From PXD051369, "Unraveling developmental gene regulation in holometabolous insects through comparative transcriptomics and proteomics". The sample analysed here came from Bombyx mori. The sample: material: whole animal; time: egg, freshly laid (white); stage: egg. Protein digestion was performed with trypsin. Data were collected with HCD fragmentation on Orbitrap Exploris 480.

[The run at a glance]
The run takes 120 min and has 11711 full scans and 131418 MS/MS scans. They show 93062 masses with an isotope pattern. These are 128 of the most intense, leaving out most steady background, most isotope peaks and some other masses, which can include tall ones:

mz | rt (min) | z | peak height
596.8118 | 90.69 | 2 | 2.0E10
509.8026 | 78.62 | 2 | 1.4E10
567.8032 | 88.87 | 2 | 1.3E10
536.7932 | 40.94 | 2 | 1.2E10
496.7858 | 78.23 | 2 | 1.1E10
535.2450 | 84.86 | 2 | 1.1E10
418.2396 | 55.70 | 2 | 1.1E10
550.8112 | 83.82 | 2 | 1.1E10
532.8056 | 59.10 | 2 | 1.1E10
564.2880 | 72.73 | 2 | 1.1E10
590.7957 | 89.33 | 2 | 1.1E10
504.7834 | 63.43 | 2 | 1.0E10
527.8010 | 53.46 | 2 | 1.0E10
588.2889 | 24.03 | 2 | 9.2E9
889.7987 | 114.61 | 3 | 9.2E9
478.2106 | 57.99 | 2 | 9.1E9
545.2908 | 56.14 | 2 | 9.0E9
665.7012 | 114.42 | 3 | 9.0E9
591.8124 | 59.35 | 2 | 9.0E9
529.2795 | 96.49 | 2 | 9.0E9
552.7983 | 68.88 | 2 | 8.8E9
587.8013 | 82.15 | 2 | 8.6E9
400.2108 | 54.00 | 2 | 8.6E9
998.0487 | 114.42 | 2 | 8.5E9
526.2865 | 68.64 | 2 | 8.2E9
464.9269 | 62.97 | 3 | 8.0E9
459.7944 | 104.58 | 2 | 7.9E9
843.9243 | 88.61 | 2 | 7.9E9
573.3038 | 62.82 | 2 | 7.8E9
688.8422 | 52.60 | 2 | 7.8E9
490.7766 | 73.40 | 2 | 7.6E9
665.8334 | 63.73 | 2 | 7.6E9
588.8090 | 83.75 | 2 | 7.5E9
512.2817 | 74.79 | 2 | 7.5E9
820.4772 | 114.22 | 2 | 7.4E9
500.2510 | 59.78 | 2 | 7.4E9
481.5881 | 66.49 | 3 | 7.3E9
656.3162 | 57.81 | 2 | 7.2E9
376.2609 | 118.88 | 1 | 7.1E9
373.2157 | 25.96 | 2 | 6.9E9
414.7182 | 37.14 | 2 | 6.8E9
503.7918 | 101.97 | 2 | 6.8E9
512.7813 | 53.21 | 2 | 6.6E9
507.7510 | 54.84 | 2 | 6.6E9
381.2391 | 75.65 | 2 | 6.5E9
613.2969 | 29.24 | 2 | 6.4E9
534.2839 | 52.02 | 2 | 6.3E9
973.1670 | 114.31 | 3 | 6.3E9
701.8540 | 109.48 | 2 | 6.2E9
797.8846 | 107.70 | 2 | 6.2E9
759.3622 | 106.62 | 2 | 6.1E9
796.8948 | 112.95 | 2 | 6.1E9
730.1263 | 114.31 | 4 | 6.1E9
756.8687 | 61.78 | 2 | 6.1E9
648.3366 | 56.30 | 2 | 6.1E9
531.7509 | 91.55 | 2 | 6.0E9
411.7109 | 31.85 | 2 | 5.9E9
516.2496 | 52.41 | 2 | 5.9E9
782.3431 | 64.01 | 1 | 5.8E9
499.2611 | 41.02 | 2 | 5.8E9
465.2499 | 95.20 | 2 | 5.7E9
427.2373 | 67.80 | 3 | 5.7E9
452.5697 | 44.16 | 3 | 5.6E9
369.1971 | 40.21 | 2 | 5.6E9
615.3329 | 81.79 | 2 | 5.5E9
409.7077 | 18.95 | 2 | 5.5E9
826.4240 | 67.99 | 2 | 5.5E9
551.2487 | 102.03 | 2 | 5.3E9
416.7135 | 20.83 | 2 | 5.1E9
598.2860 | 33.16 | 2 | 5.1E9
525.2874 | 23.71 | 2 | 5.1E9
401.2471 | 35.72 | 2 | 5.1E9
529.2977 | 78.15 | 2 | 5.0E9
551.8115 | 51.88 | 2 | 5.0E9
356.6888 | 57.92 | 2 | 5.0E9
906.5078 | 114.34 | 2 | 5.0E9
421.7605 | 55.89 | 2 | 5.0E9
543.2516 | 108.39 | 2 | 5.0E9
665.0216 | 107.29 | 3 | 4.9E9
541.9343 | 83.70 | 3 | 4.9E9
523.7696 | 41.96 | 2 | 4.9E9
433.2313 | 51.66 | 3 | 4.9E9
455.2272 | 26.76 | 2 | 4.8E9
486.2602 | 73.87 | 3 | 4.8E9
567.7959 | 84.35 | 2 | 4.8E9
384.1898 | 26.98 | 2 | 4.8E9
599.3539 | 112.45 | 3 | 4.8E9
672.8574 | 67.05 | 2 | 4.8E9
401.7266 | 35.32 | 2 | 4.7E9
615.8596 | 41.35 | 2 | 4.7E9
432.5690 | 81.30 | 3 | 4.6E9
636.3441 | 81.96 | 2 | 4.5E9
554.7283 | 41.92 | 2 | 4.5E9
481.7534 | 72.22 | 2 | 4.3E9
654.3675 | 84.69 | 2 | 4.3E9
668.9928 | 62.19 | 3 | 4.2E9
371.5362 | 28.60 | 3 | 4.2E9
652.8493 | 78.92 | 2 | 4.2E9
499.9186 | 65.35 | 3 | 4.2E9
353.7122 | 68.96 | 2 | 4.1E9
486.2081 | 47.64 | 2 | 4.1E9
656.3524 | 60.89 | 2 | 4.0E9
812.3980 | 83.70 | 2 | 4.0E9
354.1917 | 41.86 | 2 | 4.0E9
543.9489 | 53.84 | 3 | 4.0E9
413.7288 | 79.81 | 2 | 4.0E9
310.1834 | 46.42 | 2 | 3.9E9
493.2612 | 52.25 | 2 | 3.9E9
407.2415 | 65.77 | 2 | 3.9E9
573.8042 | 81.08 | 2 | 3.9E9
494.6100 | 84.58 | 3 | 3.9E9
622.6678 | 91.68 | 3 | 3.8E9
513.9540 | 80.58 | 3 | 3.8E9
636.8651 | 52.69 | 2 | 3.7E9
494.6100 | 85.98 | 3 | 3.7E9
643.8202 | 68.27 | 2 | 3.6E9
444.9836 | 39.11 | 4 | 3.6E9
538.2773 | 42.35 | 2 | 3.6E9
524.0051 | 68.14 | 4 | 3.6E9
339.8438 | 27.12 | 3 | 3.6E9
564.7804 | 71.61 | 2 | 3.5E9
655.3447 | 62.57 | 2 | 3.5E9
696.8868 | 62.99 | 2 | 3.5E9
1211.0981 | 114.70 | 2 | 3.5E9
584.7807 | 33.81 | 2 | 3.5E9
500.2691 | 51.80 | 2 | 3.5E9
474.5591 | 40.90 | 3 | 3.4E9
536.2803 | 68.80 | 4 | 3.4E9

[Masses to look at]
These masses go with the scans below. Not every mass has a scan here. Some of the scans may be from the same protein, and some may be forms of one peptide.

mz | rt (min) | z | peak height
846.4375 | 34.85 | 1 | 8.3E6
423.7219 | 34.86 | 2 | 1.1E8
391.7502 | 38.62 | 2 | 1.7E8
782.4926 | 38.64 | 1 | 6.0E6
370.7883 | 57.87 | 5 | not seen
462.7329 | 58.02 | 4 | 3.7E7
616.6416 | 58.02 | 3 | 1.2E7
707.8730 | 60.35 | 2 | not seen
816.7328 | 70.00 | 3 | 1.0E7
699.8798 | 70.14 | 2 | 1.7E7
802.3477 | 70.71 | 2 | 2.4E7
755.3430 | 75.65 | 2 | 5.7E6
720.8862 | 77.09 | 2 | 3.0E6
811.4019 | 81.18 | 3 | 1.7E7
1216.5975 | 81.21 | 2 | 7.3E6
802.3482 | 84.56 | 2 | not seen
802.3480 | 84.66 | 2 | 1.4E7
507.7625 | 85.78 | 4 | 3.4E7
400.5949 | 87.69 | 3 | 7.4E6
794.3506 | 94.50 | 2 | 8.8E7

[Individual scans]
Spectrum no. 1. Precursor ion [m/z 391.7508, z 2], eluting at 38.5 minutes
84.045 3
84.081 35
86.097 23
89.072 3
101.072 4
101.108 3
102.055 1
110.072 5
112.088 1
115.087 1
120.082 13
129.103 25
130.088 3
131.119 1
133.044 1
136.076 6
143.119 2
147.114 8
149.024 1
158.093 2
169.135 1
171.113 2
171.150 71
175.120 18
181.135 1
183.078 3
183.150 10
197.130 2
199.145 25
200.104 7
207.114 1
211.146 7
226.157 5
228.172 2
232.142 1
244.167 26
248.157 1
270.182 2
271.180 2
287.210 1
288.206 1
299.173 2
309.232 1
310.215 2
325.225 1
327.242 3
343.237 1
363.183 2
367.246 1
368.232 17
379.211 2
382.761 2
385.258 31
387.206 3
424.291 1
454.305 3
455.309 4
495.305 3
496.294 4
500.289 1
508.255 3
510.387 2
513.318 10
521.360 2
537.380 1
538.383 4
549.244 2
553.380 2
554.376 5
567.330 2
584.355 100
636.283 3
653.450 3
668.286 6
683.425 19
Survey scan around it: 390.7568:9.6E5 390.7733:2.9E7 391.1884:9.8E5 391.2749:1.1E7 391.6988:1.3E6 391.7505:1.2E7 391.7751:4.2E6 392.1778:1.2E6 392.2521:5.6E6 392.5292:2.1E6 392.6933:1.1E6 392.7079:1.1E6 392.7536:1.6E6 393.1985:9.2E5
Suggested sequence: VVAQPLR - secure, 99%
Source protein: Gephyrin (BmGphn, A0A2Z6BY24)
Fragment assignments: immonium Q-NH3 84.045, immonium L/I 86.097, immonium Q 101.072, immonium R-NH3 112.088, int. VA-CO 143.119, y1-NH3 158.093, int. VA 171.113, a2 171.150, y1 175.120, b2-H2O 181.135, int. PL-CO 183.150, b2 199.145, int. AQ 200.104, int. PL 211.146, b3 270.182, y2-NH3 271.180, y2 288.206, int. VAQ 299.173, y3-H2O 367.246, y3-NH3 368.232, y3 385.258, y4-H2O 495.305, y4-NH3 496.294, y4 513.318, y5-NH3 567.330, y5 584.355, y6 683.425

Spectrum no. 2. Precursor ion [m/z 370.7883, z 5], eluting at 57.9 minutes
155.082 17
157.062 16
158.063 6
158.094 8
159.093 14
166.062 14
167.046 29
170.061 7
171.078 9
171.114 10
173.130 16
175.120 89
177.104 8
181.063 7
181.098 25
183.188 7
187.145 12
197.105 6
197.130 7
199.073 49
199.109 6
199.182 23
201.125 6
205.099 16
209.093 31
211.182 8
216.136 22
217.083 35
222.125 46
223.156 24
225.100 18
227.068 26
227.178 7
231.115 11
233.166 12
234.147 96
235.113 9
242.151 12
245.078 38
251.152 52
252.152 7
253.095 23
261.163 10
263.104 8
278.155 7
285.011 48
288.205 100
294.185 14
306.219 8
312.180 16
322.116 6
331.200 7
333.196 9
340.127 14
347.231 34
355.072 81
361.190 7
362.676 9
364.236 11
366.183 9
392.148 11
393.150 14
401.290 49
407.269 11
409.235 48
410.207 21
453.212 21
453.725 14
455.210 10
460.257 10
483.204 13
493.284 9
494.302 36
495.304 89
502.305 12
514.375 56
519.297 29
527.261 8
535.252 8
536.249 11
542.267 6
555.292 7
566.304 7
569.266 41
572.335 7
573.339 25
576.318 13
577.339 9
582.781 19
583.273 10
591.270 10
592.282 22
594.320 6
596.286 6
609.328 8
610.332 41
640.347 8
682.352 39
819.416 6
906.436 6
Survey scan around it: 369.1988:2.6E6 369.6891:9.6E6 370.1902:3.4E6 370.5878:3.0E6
Suggested sequence: TIHDSLQFSHLC[Carbamidomethyl]PHR with an M+2 precursor - secure, 99%
Source protein: Gephyrin (BmGphn, A0A2Z6BY24)
Fragment assignments: y1-NH3 158.094, y1 175.120, a2 187.145, b2-H2O 197.130, y2 312.180, y3 409.235, y6++ 410.207, y7++ 453.725, y8++ 527.261, b5-H2O 536.249, y4 569.266, y9-NH3++ 582.781, y5 682.352, y6 819.416, y7 906.436

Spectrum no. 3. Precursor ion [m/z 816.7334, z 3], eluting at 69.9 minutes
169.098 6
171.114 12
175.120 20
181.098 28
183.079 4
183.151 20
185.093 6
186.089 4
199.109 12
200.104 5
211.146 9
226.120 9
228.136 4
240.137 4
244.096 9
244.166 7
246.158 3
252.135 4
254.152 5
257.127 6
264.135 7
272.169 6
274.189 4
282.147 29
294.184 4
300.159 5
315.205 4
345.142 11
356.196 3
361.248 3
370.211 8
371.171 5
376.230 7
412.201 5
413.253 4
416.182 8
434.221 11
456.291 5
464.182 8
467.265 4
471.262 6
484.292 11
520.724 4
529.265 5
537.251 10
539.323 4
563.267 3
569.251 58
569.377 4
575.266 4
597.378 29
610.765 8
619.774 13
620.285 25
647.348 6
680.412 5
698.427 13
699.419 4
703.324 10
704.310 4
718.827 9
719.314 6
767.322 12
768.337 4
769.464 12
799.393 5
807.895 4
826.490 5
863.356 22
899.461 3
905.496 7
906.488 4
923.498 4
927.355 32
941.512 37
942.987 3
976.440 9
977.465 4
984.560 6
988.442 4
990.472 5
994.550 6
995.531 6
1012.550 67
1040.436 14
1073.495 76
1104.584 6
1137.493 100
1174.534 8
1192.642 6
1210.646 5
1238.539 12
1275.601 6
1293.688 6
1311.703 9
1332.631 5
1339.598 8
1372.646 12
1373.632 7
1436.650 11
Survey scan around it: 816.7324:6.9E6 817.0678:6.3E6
Suggested sequence: KVNAAITAGDAPTTPLC[Carbamidomethyl]M[Oxidation]GEC[Carbamidomethyl]VR - secure, 99%
Source protein: Gephyrin (BmGphn, A0A2Z6BY24)
Fragment assignments: int. AP 169.098, int. PT-CO 171.114, y1 175.120, int. PT-H2O 181.098, int. NA 186.089, int. PT 199.109, b2-NH3 211.146, int. AGD 244.096, int. NAA 257.127, y2 274.189, int. PTT-H2O 282.147, int. PTT 300.159, int. TAGD 345.142, int. VNAA 356.196, int. NAAI 370.211, b8-H2O++ 376.230, b4 413.253, y3 434.221, y7++ 464.182, b5-NH3 467.265, b10++ 471.262, b5 484.292, y8++ 520.724, y9-CH4SO++ 537.251, y4 563.267, y9++ 569.251, a6 569.377, b6 597.378, y10-H2O++ 610.765, y10++ 619.774, y5 620.285, b14-H2O++ 647.348, b7-H2O 680.412, b7 698.427, y6-CH4SO 703.324, y12++ 718.827, y6 767.322, b8 769.464, b9 826.490, y7-CH4SO 863.356, b10-H2O 923.498, y7 927.355, b10 941.512, y8-CH4SO 976.440, a11 984.560, b11-H2O 994.550, b11-NH3 995.531, b11 1012.550, y8 1040.436, y9-CH4SO 1073.495, y9 1137.493, b13-H2O 1192.642, b13 1210.646, y10 1238.539, b14-H2O 1293.688, b14 1311.703, y11 1339.598, y12-CH4SO 1372.646, y12 1436.650

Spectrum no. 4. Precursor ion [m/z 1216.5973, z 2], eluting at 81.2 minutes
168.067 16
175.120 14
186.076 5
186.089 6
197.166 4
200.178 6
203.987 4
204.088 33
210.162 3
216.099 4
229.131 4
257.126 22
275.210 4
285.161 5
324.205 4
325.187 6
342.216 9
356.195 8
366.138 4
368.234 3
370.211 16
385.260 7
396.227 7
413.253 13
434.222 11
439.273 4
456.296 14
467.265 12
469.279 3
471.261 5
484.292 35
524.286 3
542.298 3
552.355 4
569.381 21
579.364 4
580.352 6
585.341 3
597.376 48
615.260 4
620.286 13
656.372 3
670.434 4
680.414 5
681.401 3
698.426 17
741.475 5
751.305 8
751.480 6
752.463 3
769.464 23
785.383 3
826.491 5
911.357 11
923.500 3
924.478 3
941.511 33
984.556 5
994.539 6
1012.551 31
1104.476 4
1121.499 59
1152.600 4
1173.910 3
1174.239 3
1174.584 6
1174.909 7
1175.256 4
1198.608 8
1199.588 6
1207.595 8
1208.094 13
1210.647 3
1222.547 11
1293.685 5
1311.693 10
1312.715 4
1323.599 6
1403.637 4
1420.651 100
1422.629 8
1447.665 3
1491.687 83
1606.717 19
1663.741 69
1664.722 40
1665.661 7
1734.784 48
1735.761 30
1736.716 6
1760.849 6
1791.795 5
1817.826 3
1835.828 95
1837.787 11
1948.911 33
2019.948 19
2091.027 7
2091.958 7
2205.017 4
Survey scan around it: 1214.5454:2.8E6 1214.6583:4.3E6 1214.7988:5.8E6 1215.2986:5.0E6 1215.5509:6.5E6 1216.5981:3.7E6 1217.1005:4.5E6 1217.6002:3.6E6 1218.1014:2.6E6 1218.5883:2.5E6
Against scan 3, this peptide measures about 16.00 Da lighter. The peaks in common include that scan's b9, b10, b11, b13, b14, y1, y3 and y5. Moved by the same mass: scan 3's y7 to 911.357, y9 to 1121.499, y10 to 1222.547, y11 to 1323.599, y12 to 1420.651.
Suggested sequence: KVNAAITAGDAPTTPLC[Carbamidomethyl]MGEC[Carbamidomethyl]VR - secure, 99%
Source protein: Gephyrin (BmGphn, A0A2Z6BY24)
Fragment assignments: y1 175.120, int. NA 186.089, a2 200.178, b2-H2O 210.162, int. NAA 257.126, b3-H2O 324.205, b3-NH3 325.187, b3 342.216, int. VNAA 356.195, int. NAAI 370.211, a4 385.260, b4-NH3 396.227, b4 413.253, y3 434.222, a5 456.296, b5-NH3 467.265, b5 484.292, a6 569.381, b6-H2O 579.364, b6-NH3 580.352, b6 597.376, y5 620.286, a7 670.434, b7-H2O 680.414, b7-NH3 681.401, b7 698.426, b8 769.464, b9 826.491, y7 911.357, b10-H2O 923.500, b10-NH3 924.478, b10 941.511, a11 984.556, b11-H2O 994.539, b11 1012.551, y9-NH3 1104.476, y9 1121.499, parent-H2O++ 1207.595, parent-NH3++ 1208.094, b13 1210.647, y10 1222.547, b14-H2O 1293.685, b14 1311.693, y11 1323.599, y12 1420.651, y13 1491.687, y14 1606.717, y15 1663.741, y16 1734.784, y17-H2O 1817.826, y17 1835.828, y18 1948.911, y19 2019.948, y21 2205.017

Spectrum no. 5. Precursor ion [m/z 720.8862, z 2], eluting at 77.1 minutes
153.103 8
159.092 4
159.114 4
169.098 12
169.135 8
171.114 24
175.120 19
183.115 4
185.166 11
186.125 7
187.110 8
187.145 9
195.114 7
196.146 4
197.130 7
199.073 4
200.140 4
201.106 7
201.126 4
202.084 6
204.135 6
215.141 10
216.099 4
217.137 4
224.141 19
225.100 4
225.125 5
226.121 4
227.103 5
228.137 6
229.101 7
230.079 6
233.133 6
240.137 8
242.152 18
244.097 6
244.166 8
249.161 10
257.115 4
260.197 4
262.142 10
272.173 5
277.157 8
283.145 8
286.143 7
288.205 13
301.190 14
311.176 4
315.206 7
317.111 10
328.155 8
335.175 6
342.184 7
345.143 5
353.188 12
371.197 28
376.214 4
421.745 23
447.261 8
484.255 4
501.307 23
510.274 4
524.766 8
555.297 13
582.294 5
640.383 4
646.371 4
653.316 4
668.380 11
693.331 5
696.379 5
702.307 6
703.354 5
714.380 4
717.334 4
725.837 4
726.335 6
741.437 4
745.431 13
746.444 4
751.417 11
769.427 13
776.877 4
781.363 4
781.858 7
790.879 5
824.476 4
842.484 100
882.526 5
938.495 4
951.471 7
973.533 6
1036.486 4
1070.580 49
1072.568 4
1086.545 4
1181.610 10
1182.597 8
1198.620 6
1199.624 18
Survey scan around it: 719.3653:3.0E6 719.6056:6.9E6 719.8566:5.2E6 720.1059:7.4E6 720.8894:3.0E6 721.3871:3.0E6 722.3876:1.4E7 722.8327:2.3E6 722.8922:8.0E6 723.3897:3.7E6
Suggested sequence: AK[Acetyl]EPMPPFPASVK - uncertain, 60%; else [Acetyl]-AKEPMPPFPASVK - outside chance, 30%
Same sequence; the site is what is uncertain.
Source protein: Gephyrin (BmGphn, A0A2Z6BY24)
Fragment assignments under the best match: b2-H2O 224.141, b2-NH3 225.125, b2 242.152, y3-H2O 315.206, int. PPF 342.184, b3-H2O 353.188, b3 371.197, y8++ 421.745, y5 501.307, int. PPFPA 510.274, y7 745.431, y8-H2O 824.476, y8 842.484, y9 973.533, y10 1070.580, y11-H2O 1181.610, y11-NH3 1182.597, y11 1199.624

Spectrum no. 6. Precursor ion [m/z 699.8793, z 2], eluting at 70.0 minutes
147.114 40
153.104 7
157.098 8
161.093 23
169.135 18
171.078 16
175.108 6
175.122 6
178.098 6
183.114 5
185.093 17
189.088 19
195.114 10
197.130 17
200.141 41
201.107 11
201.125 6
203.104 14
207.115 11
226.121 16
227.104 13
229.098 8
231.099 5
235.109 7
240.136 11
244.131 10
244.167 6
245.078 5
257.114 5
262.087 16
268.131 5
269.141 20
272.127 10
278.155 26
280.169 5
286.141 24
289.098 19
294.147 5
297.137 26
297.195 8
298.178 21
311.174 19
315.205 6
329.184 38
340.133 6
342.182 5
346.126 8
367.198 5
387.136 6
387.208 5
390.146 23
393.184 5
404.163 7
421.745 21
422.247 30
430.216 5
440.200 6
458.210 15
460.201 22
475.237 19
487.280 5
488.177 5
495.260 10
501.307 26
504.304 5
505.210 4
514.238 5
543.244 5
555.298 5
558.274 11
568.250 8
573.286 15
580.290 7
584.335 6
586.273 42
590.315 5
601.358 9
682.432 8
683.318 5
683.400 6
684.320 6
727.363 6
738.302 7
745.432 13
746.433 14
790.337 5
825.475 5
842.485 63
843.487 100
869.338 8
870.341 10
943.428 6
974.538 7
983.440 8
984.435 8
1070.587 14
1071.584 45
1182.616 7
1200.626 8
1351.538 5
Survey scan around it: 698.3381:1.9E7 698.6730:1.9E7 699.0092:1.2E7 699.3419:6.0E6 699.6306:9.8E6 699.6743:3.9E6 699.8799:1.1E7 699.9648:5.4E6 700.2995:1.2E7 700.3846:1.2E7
Suggested sequence: AKEPMPPFPASVK - secure, 99%
Source protein: Gephyrin (BmGphn, A0A2Z6BY24)
Fragment assignments: y1 147.114, b2-NH3 183.114, b2 200.141, b3-H2O 311.174, y3-H2O 315.205, b3 329.184, int. PPF 342.182, y8++ 421.745, y5 501.307, y7 745.432, y8 842.485, y10 1070.587

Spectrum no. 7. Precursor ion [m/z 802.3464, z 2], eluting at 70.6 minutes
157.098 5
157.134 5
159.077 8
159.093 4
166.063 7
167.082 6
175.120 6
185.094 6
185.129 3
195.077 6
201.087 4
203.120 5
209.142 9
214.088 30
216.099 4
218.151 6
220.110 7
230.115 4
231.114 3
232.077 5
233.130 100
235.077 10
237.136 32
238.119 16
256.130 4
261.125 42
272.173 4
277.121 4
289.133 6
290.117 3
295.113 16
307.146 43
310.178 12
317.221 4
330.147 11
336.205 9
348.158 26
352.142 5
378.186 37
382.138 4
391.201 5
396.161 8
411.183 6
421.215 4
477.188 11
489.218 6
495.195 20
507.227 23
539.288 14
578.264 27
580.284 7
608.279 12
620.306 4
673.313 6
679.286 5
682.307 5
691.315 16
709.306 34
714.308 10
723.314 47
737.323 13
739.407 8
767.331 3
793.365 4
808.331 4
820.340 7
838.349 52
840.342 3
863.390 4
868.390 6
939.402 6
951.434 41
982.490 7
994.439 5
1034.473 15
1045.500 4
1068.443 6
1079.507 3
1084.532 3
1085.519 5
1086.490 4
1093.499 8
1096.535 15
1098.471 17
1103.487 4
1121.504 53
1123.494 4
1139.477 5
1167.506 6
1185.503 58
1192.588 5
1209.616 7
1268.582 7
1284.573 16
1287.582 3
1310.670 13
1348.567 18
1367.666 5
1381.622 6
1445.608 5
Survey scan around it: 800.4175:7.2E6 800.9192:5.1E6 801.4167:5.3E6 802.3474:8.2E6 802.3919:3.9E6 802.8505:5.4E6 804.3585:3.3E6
Suggested sequence: ASPYSM[Oxidation]IEMAEAC[Carbamidomethyl]K - secure, 99%
Source protein: Gephyrin (BmGphn, A0A2Z6BY24)
Fragment assignments: b2 159.077, b3-H2O 238.119, b3 256.130, y2-H2O 289.133, y2-NH3 290.117, y2 307.146, int. SPY-H2O 330.147, int. SPY 348.158, y3 378.186, y4-H2O 489.218, int. PYSM[Oxidation] 495.195, y4 507.227, y5 578.264, int. PYSM[Oxidation]I 608.279, y12-CH4SO++ 691.315, y6 709.306, y12-H2O++ 714.308, y12++ 723.314, int. PYSM[Oxidation]IE 737.323, y7-H2O 820.340, y7 838.349, y8 951.434, y9-CH4SO 1034.473, y9 1098.471, y10-CH4SO 1121.504, y10 1185.503, y11-CH4SO 1284.573, y11 1348.567, y12-CH4SO 1381.622, y12 1445.608
Further peaks fit a co-eluting peptide: FM[Oxidation]TLNNESITQYK/2 at m/z 802.89, with b2 295.113, y2 310.178, b3 396.161, y4 539.288, y6 739.407, y8 982.490, y9 1096.535, y10 1209.616, y11 1310.670

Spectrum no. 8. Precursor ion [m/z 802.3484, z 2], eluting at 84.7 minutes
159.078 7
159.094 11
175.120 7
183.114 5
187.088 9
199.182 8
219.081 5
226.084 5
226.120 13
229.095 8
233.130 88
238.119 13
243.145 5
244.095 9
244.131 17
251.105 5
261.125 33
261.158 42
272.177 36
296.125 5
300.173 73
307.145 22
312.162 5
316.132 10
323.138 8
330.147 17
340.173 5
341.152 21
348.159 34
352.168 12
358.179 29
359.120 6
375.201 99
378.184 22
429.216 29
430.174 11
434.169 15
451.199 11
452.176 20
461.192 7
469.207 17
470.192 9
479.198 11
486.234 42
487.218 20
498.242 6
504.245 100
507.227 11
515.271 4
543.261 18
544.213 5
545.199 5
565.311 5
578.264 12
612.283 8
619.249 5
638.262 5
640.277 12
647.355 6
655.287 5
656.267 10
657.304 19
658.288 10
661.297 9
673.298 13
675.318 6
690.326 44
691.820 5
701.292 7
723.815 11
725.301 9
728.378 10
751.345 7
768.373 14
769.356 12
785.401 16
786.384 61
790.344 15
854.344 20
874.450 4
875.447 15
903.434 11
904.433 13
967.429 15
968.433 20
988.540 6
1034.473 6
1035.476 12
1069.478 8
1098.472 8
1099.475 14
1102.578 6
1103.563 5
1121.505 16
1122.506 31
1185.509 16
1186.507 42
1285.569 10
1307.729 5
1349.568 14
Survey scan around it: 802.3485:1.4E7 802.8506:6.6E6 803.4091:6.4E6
The same precursor as scan 7, but 14 min later. A modification may sit on another residue here, which would move the fragments between the two sites. Shared peaks include scan 7's b2, y2, y3, y4, y5, y9 and y10.
Suggested sequence: ASPYSMIEM[Oxidation]AEAC[Carbamidomethyl]K - probable, 90%
Source protein: Gephyrin (BmGphn, A0A2Z6BY24)
Fragment assignments: b2 159.078, b3-H2O 238.119, y2 307.145, y3 378.184, y4 507.227, y5 578.264, y6 725.301, y7-CH4SO 790.344, y7 854.344, y8-CH4SO 903.434, y8 967.429, y9-CH4SO 1034.473, y9 1098.472, y10-CH4SO 1121.505, y10 1185.509

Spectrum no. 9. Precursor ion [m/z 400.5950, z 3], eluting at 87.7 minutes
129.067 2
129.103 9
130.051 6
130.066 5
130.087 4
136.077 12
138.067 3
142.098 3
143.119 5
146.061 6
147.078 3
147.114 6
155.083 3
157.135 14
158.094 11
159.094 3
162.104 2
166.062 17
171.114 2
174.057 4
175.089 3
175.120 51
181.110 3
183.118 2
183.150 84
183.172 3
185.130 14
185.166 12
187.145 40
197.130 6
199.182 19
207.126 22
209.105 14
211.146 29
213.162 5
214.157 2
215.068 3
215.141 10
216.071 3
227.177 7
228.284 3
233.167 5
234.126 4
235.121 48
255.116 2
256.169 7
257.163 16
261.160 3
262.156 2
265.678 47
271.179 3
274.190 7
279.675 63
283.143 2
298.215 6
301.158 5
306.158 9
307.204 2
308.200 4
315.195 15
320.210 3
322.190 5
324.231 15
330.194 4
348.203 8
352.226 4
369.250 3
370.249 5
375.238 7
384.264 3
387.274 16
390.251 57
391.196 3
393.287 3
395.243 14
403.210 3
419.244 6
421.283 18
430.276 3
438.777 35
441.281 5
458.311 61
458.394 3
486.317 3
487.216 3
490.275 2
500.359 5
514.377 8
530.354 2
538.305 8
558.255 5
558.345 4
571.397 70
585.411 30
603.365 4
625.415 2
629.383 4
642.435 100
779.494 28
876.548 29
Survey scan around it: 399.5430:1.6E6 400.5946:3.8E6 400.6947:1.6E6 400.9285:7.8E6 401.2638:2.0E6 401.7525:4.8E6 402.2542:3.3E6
Suggested sequence: PILPHAIALVR - secure, 99%
Source protein: Gephyrin (BmGphn, A0A2Z6BY24)
Fragment assignments: int. AI-CO 157.135, y1-NH3 158.094, y1 175.120, int. HA-CO 181.110, a2 183.150, int. AI 185.130, int. LV-CO 185.166, int. IL-CO 199.182, int. PH-CO 207.126, int. HA 209.105, b2 211.146, int. LV 213.162, int. IL 227.177, int. PH 235.121, int. AIA 256.169, y2-NH3 257.163, y2 274.190, b5++ 279.675, int. IAL 298.215, int. PHA 306.158, b6++ 315.195, int. HAI 322.190, b3 324.231, int. LPH 348.203, int. AIAL 369.250, y3-NH3 370.249, y3 387.274, y7++ 390.251, a4 393.287, int. LPHA 419.244, b4 421.283, y8++ 438.777, y4-NH3 441.281, y4 458.311, b5 558.345, y5 571.397, int. PHAIAL 603.365, b6 629.383, y6 642.435, y7 779.494, y8 876.548

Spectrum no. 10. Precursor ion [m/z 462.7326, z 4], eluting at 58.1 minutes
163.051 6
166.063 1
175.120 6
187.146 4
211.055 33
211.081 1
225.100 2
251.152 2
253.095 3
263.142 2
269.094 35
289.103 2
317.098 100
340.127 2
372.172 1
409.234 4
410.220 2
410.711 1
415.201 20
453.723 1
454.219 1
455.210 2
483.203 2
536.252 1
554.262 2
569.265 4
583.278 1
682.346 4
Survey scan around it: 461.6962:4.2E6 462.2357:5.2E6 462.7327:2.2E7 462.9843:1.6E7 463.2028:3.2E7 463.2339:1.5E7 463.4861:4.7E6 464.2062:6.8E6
Suggested sequence: TIHDSLQFSHLC[Carbamidomethyl]PHR - probable, 90%
Source protein: Gephyrin (BmGphn, A0A2Z6BY24)
Fragment assignments: y1 175.120, a2 187.146, y3 409.234, y7++ 453.723, b5-H2O 536.252, b5 554.262, y4 569.265, y5 682.346

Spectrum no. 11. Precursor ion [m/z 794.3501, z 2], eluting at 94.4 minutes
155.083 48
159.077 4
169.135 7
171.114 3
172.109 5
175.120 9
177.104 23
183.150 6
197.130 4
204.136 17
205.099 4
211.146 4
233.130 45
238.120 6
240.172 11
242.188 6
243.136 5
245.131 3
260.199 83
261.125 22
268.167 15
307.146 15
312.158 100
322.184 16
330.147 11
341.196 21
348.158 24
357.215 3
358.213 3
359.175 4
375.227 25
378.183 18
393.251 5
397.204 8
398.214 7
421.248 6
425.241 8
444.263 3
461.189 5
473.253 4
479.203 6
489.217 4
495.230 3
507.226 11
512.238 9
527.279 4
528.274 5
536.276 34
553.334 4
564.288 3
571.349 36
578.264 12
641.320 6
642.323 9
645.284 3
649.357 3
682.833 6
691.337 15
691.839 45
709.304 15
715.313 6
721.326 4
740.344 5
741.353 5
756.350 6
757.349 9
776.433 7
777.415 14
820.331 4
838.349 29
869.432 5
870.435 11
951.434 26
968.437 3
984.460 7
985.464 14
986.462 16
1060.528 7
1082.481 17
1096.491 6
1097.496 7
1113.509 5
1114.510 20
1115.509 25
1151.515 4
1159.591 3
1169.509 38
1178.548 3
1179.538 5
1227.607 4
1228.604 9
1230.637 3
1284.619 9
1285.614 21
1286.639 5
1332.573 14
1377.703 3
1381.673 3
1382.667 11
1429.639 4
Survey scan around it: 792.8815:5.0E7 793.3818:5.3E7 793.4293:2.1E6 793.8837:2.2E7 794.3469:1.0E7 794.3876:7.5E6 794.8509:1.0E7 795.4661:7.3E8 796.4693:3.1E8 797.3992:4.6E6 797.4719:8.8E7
Relative to scan 7, this peptide measures about 15.99 Da lighter. Recurring here: scan 7's b2, y2, y3, y4, y5, y6, y7 and y8. Shifted by that mass, divided by the ion's charge: scan 7's y9 to 1082.481, y10 to 1169.509, y11 to 1332.573, y12++ to 715.313.
Suggested sequence: ASPYSMIEMAEAC[Carbamidomethyl]K - secure, 99%
Source protein: Gephyrin (BmGphn, A0A2Z6BY24)
Fragment assignments: b2 159.077, b3-H2O 238.120, y2 307.146, y3 378.183, y4-H2O 489.217, y4 507.226, y5 578.264, y6 709.304, y12++ 715.313, y7-H2O 820.331, y7 838.349, y8 951.434, y9 1082.481, y10 1169.509, y11 1332.573
Further peaks fit a co-eluting peptide: GFPGIEDLDNWHGK/2 at m/z 792.88, with y2 204.136, b2 205.099, y3 341.196, b4 359.175, y4 527.279, y5 641.320, y6 756.350, y7 869.432, y8 984.460, y9 1113.509

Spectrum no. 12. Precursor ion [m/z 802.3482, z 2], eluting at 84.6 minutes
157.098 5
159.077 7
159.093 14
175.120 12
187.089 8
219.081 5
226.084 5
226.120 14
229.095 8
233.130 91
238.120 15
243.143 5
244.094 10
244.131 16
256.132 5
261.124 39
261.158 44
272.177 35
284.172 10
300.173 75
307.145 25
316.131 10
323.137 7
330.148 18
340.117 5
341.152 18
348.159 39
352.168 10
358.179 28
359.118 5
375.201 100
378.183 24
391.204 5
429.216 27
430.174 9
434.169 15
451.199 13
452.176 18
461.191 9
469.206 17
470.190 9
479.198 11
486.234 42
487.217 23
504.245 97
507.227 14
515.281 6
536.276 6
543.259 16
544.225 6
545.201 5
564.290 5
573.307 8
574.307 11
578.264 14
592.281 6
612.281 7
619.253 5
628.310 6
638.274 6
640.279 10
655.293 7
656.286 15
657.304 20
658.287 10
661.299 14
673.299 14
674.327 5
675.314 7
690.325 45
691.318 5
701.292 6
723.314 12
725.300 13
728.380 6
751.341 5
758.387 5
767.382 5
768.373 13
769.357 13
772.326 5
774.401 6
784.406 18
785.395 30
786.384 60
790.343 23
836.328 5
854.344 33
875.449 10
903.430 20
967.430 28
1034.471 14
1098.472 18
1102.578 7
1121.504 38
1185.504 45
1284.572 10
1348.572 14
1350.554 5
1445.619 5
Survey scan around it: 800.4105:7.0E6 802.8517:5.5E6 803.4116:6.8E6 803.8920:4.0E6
Same precursor as scan 8 and at about the same time. Shared peaks include that scan's y3, y4, y5, y6, y7, y8, y9 and y10.
Suggested sequence: ASPYSMIEM[Oxidation]AEAC[Carbamidomethyl]K - secure, 99%
Source protein: Gephyrin (BmGphn, A0A2Z6BY24)
Fragment assignments: b2 159.077, b3-H2O 238.120, b3 256.132, y2 307.145, y3 378.183, y4 507.227, y5 578.264, b6-H2O 619.253, y6-CH4SO 661.299, y12-CH4SO++ 691.318, y12++ 723.314, y6 725.300, y7-CH4SO 790.343, y7-H2O 836.328, y7 854.344, y8-CH4SO 903.430, y8 967.430, y9-CH4SO 1034.471, y9 1098.472, y10-CH4SO 1121.504, y10 1185.504, y11-CH4SO 1284.572, y11 1348.572, y12 1445.619

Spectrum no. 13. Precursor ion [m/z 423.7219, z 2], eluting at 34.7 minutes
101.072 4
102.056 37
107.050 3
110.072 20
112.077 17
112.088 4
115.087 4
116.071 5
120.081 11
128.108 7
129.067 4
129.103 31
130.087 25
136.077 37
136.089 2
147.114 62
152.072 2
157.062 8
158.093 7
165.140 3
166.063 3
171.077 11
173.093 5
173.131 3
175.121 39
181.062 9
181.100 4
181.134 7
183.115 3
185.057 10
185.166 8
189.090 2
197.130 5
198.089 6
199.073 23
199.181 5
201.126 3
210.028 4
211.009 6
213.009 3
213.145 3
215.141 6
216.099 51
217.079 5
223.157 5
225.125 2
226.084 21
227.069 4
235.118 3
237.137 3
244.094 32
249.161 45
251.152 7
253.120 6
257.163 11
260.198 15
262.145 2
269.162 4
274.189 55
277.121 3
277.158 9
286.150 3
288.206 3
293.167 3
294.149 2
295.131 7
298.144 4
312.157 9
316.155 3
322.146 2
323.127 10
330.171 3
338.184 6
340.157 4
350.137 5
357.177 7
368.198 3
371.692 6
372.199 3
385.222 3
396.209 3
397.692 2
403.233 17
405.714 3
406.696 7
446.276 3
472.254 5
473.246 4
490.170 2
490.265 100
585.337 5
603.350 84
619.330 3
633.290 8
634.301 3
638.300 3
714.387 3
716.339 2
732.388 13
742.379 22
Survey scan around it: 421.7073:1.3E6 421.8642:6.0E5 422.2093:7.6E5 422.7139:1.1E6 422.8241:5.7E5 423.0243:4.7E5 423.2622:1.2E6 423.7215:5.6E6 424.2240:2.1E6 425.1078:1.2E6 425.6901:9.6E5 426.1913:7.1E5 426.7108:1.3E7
Suggested sequence: NELSEVR - secure, 99%
Source protein: Gephyrin (BmGphn, A0A2Z6BY24)
Fragment assignments: immonium E 102.056, immonium R-NH3 112.088, y1-NH3 158.093, int. LS-CO 173.131, y1 175.121, int. LS-H2O 183.115, int. LS 201.126, a2 216.099, b2-H2O 226.084, b2-NH3 227.069, b2 244.094, y2-NH3 257.163, y2 274.189, int. ELS-H2O 312.157, int. ELS 330.171, b3 357.177, y3-H2O 385.222, y3 403.233, y4-H2O 472.254, y4 490.265, y5-H2O 585.337, y5 603.350, y6-H2O 714.387, y6 732.388

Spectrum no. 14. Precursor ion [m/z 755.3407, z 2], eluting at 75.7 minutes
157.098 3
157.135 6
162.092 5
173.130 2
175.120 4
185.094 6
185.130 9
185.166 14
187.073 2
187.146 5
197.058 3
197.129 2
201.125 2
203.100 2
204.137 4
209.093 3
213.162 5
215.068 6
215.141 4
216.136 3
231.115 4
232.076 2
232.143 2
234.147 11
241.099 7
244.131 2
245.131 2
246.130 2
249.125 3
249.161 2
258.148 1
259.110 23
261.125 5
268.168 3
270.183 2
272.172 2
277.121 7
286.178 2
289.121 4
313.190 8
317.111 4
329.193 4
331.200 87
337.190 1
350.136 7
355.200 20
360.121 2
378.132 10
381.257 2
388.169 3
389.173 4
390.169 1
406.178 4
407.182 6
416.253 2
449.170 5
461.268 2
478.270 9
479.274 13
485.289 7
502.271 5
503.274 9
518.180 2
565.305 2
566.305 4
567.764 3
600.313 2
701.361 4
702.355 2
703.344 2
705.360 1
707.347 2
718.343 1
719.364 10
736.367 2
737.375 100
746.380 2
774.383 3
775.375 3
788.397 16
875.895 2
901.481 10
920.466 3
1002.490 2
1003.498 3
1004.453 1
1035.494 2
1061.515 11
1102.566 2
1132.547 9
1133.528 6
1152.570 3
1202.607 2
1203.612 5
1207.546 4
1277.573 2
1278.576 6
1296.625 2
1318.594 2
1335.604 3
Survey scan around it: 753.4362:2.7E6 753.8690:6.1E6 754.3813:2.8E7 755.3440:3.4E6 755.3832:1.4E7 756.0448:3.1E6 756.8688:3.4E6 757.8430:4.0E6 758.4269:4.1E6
Suggested sequence: [Acetyl]-DGYAC[Carbamidomethyl]LSTDGVGPR - probable, 85%
Source protein: Gephyrin (BmGphn, A0A2Z6BY24)
Fragment assignments: y1 175.120, a2 187.073, b2-H2O 197.058, b2 215.068, y2 272.172, y3 329.193, a3 350.136, b3-H2O 360.121, b3 378.132, b4 449.170, y5 485.289, y6 600.313, y7 701.361, y8 788.397, y9 901.481, y10 1061.515, y11 1132.547, y12-NH3 1278.576, y13-NH3 1335.604

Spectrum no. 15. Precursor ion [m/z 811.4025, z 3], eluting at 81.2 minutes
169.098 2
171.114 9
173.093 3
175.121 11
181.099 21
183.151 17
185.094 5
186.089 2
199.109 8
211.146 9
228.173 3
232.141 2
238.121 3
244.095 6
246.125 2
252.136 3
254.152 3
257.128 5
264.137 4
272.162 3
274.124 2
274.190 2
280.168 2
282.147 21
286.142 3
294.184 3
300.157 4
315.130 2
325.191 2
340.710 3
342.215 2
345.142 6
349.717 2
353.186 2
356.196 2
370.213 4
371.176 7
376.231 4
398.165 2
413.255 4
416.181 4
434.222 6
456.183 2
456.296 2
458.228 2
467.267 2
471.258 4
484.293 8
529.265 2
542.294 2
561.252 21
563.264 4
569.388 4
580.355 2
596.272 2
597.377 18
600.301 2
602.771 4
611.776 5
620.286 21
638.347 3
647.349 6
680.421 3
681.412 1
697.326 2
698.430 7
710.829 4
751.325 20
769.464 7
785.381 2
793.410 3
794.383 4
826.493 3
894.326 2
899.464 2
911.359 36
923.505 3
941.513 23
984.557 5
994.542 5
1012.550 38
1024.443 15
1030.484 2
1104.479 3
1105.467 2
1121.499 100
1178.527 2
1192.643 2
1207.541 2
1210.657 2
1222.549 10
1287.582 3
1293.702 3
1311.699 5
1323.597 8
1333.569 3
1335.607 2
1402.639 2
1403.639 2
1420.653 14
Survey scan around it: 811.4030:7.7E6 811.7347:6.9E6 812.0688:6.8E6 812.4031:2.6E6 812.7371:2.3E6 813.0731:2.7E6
Same neutral mass as scan 4, in a different charge state and at about the same time. The peaks in common include that scan's y1, y3, y5, y7, y9, y10, y11 and y12.
Suggested sequence: KVNAAITAGDAPTTPLC[Carbamidomethyl]MGEC[Carbamidomethyl]VR - secure, 99%
Source protein: Gephyrin (BmGphn, A0A2Z6BY24)
Fragment assignments: int. AP 169.098, int. PT-CO 171.114, int. TA 173.093, y1 175.121, int. PT-H2O 181.099, int. NA 186.089, int. PT 199.109, b2-NH3 211.146, b2 228.173, int. AGD 244.095, int. NAA 257.128, int. LC[Carbamidomethyl] 274.124, y2 274.190, int. PTT-H2O 282.147, int. PTT 300.157, int. AGDA 315.130, b3-NH3 325.191, b7-H2O++ 340.710, b3 342.215, int. TAGD 345.142, b7++ 349.717, int. VNAA 356.196, int. NAAI 370.213, int. PLC[Carbamidomethyl] 371.176, b8-H2O++ 376.231, b4 413.255, y3 434.222, y7++ 456.183, a5 456.296, b5-NH3 467.267, b10++ 471.258, b5 484.293, y9++ 561.252, y4 563.264, b6-NH3 580.355, b6 597.377, y10-H2O++ 602.771, y10++ 611.776, y5 620.286, b14-H2O++ 647.349, b7-H2O 680.421, b7 698.430, y12++ 710.829, y6 751.325, b8 769.464, b9 826.493, y7-NH3 894.326, y7 911.359, b10-H2O 923.505, b10 941.513, a11 984.557, b11-H2O 994.542, b11 1012.550, y8 1024.443, y9-NH3 1104.479, y9 1121.499, b13-H2O 1192.643, b13 1210.657, y10 1222.549, b14-H2O 1293.702, b14 1311.699, y11 1323.597, y12-H2O 1402.639, y12-H2O iso1 1403.639, y12 1420.653

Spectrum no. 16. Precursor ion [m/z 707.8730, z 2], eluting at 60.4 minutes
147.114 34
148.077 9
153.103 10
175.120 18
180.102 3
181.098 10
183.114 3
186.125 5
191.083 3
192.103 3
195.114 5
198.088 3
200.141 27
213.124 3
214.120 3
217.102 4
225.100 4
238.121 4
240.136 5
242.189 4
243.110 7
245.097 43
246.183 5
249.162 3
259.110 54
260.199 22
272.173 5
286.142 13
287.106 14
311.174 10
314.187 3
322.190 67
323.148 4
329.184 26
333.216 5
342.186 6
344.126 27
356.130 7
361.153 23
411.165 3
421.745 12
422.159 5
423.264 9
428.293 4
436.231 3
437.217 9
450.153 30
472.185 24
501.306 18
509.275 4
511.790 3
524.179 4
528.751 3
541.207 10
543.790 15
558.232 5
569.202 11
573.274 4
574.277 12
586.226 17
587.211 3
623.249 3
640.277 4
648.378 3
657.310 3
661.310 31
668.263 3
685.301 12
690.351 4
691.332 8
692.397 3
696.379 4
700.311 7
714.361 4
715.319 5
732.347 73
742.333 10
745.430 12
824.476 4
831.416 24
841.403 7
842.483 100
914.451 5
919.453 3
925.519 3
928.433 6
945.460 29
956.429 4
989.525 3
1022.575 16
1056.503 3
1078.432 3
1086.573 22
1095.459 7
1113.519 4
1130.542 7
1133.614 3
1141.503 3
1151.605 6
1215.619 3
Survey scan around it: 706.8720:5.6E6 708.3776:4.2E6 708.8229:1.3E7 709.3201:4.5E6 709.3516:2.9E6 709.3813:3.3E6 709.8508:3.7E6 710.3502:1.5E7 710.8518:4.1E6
Relative to scan 6, the neutral mass is about 15.99 Da heavier. The peaks in common include scan 6's b2, b3, y1, y5, y7, y8 and y8++. Moved by the same mass: that scan's y10 to 1086.573.
Suggested sequence: AKEPM[Oxidation]PPFPASVK - probable, 90%
Source protein: Gephyrin (BmGphn, A0A2Z6BY24)
Fragment assignments: y1 147.114, b2-NH3 183.114, b2 200.141, y2 246.183, b3-H2O 311.174, b3 329.184, y3 333.216, int. PPF 342.186, y8++ 421.745, y5 501.306, b5-CH4SO 509.275, y10-CH4SO++ 511.790, y10++ 543.790, b5 573.274, y6 648.378, y7 745.430, y8-H2O 824.476, y8 842.483, b8 914.451, y9-CH4SO 925.519, y9 989.525, y10-CH4SO 1022.575, y10 1086.573, y11 1215.619

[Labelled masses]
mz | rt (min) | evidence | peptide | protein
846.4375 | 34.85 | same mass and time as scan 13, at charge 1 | NELSEVR | BmGphn
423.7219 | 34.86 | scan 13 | NELSEVR | BmGphn
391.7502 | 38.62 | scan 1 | VVAQPLR | BmGphn
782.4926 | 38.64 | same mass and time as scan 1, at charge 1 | VVAQPLR | BmGphn
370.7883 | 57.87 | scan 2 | TIHDSLQFSHLC[Carbamidomethyl]PHR with an M+2 precursor | BmGphn
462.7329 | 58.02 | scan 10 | TIHDSLQFSHLC[Carbamidomethyl]PHR | BmGphn
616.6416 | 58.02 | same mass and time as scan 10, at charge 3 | TIHDSLQFSHLC[Carbamidomethyl]PHR | BmGphn
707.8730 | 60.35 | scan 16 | AKEPM[Oxidation]PPFPASVK | BmGphn
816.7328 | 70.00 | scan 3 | KVNAAITAGDAPTTPLC[Carbamidomethyl]M[Oxidation]GEC[Carbamidomethyl]VR | BmGphn
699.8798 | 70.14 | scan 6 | AKEPMPPFPASVK | BmGphn
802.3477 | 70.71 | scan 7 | ASPYSM[Oxidation]IEMAEAC[Carbamidomethyl]K | BmGphn
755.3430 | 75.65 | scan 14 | [Acetyl]-DGYAC[Carbamidomethyl]LSTDGVGPR | BmGphn
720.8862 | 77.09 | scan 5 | AK[Acetyl]EPMPPFPASVK (site uncertain) | BmGphn
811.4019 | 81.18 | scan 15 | KVNAAITAGDAPTTPLC[Carbamidomethyl]MGEC[Carbamidomethyl]VR | BmGphn
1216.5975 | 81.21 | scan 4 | KVNAAITAGDAPTTPLC[Carbamidomethyl]MGEC[Carbamidomethyl]VR | BmGphn
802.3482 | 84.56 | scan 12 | ASPYSMIEM[Oxidation]AEAC[Carbamidomethyl]K | BmGphn
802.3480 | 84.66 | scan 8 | ASPYSMIEM[Oxidation]AEAC[Carbamidomethyl]K | BmGphn
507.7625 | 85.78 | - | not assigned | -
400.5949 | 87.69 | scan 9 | PILPHAIALVR | BmGphn
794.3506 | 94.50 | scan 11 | ASPYSMIEMAEAC[Carbamidomethyl]K | BmGphn

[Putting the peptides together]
- Scans 1, 2, 3, 4, 5, 6, 7, 8, 9, 10, 11, 12, 13, 14, 15 and 16: 8 peptides of Gephyrin (BmGphn, A0A2Z6BY24). These scans cover residues 145-177, 191-204 and 229-285 of its 616 residues.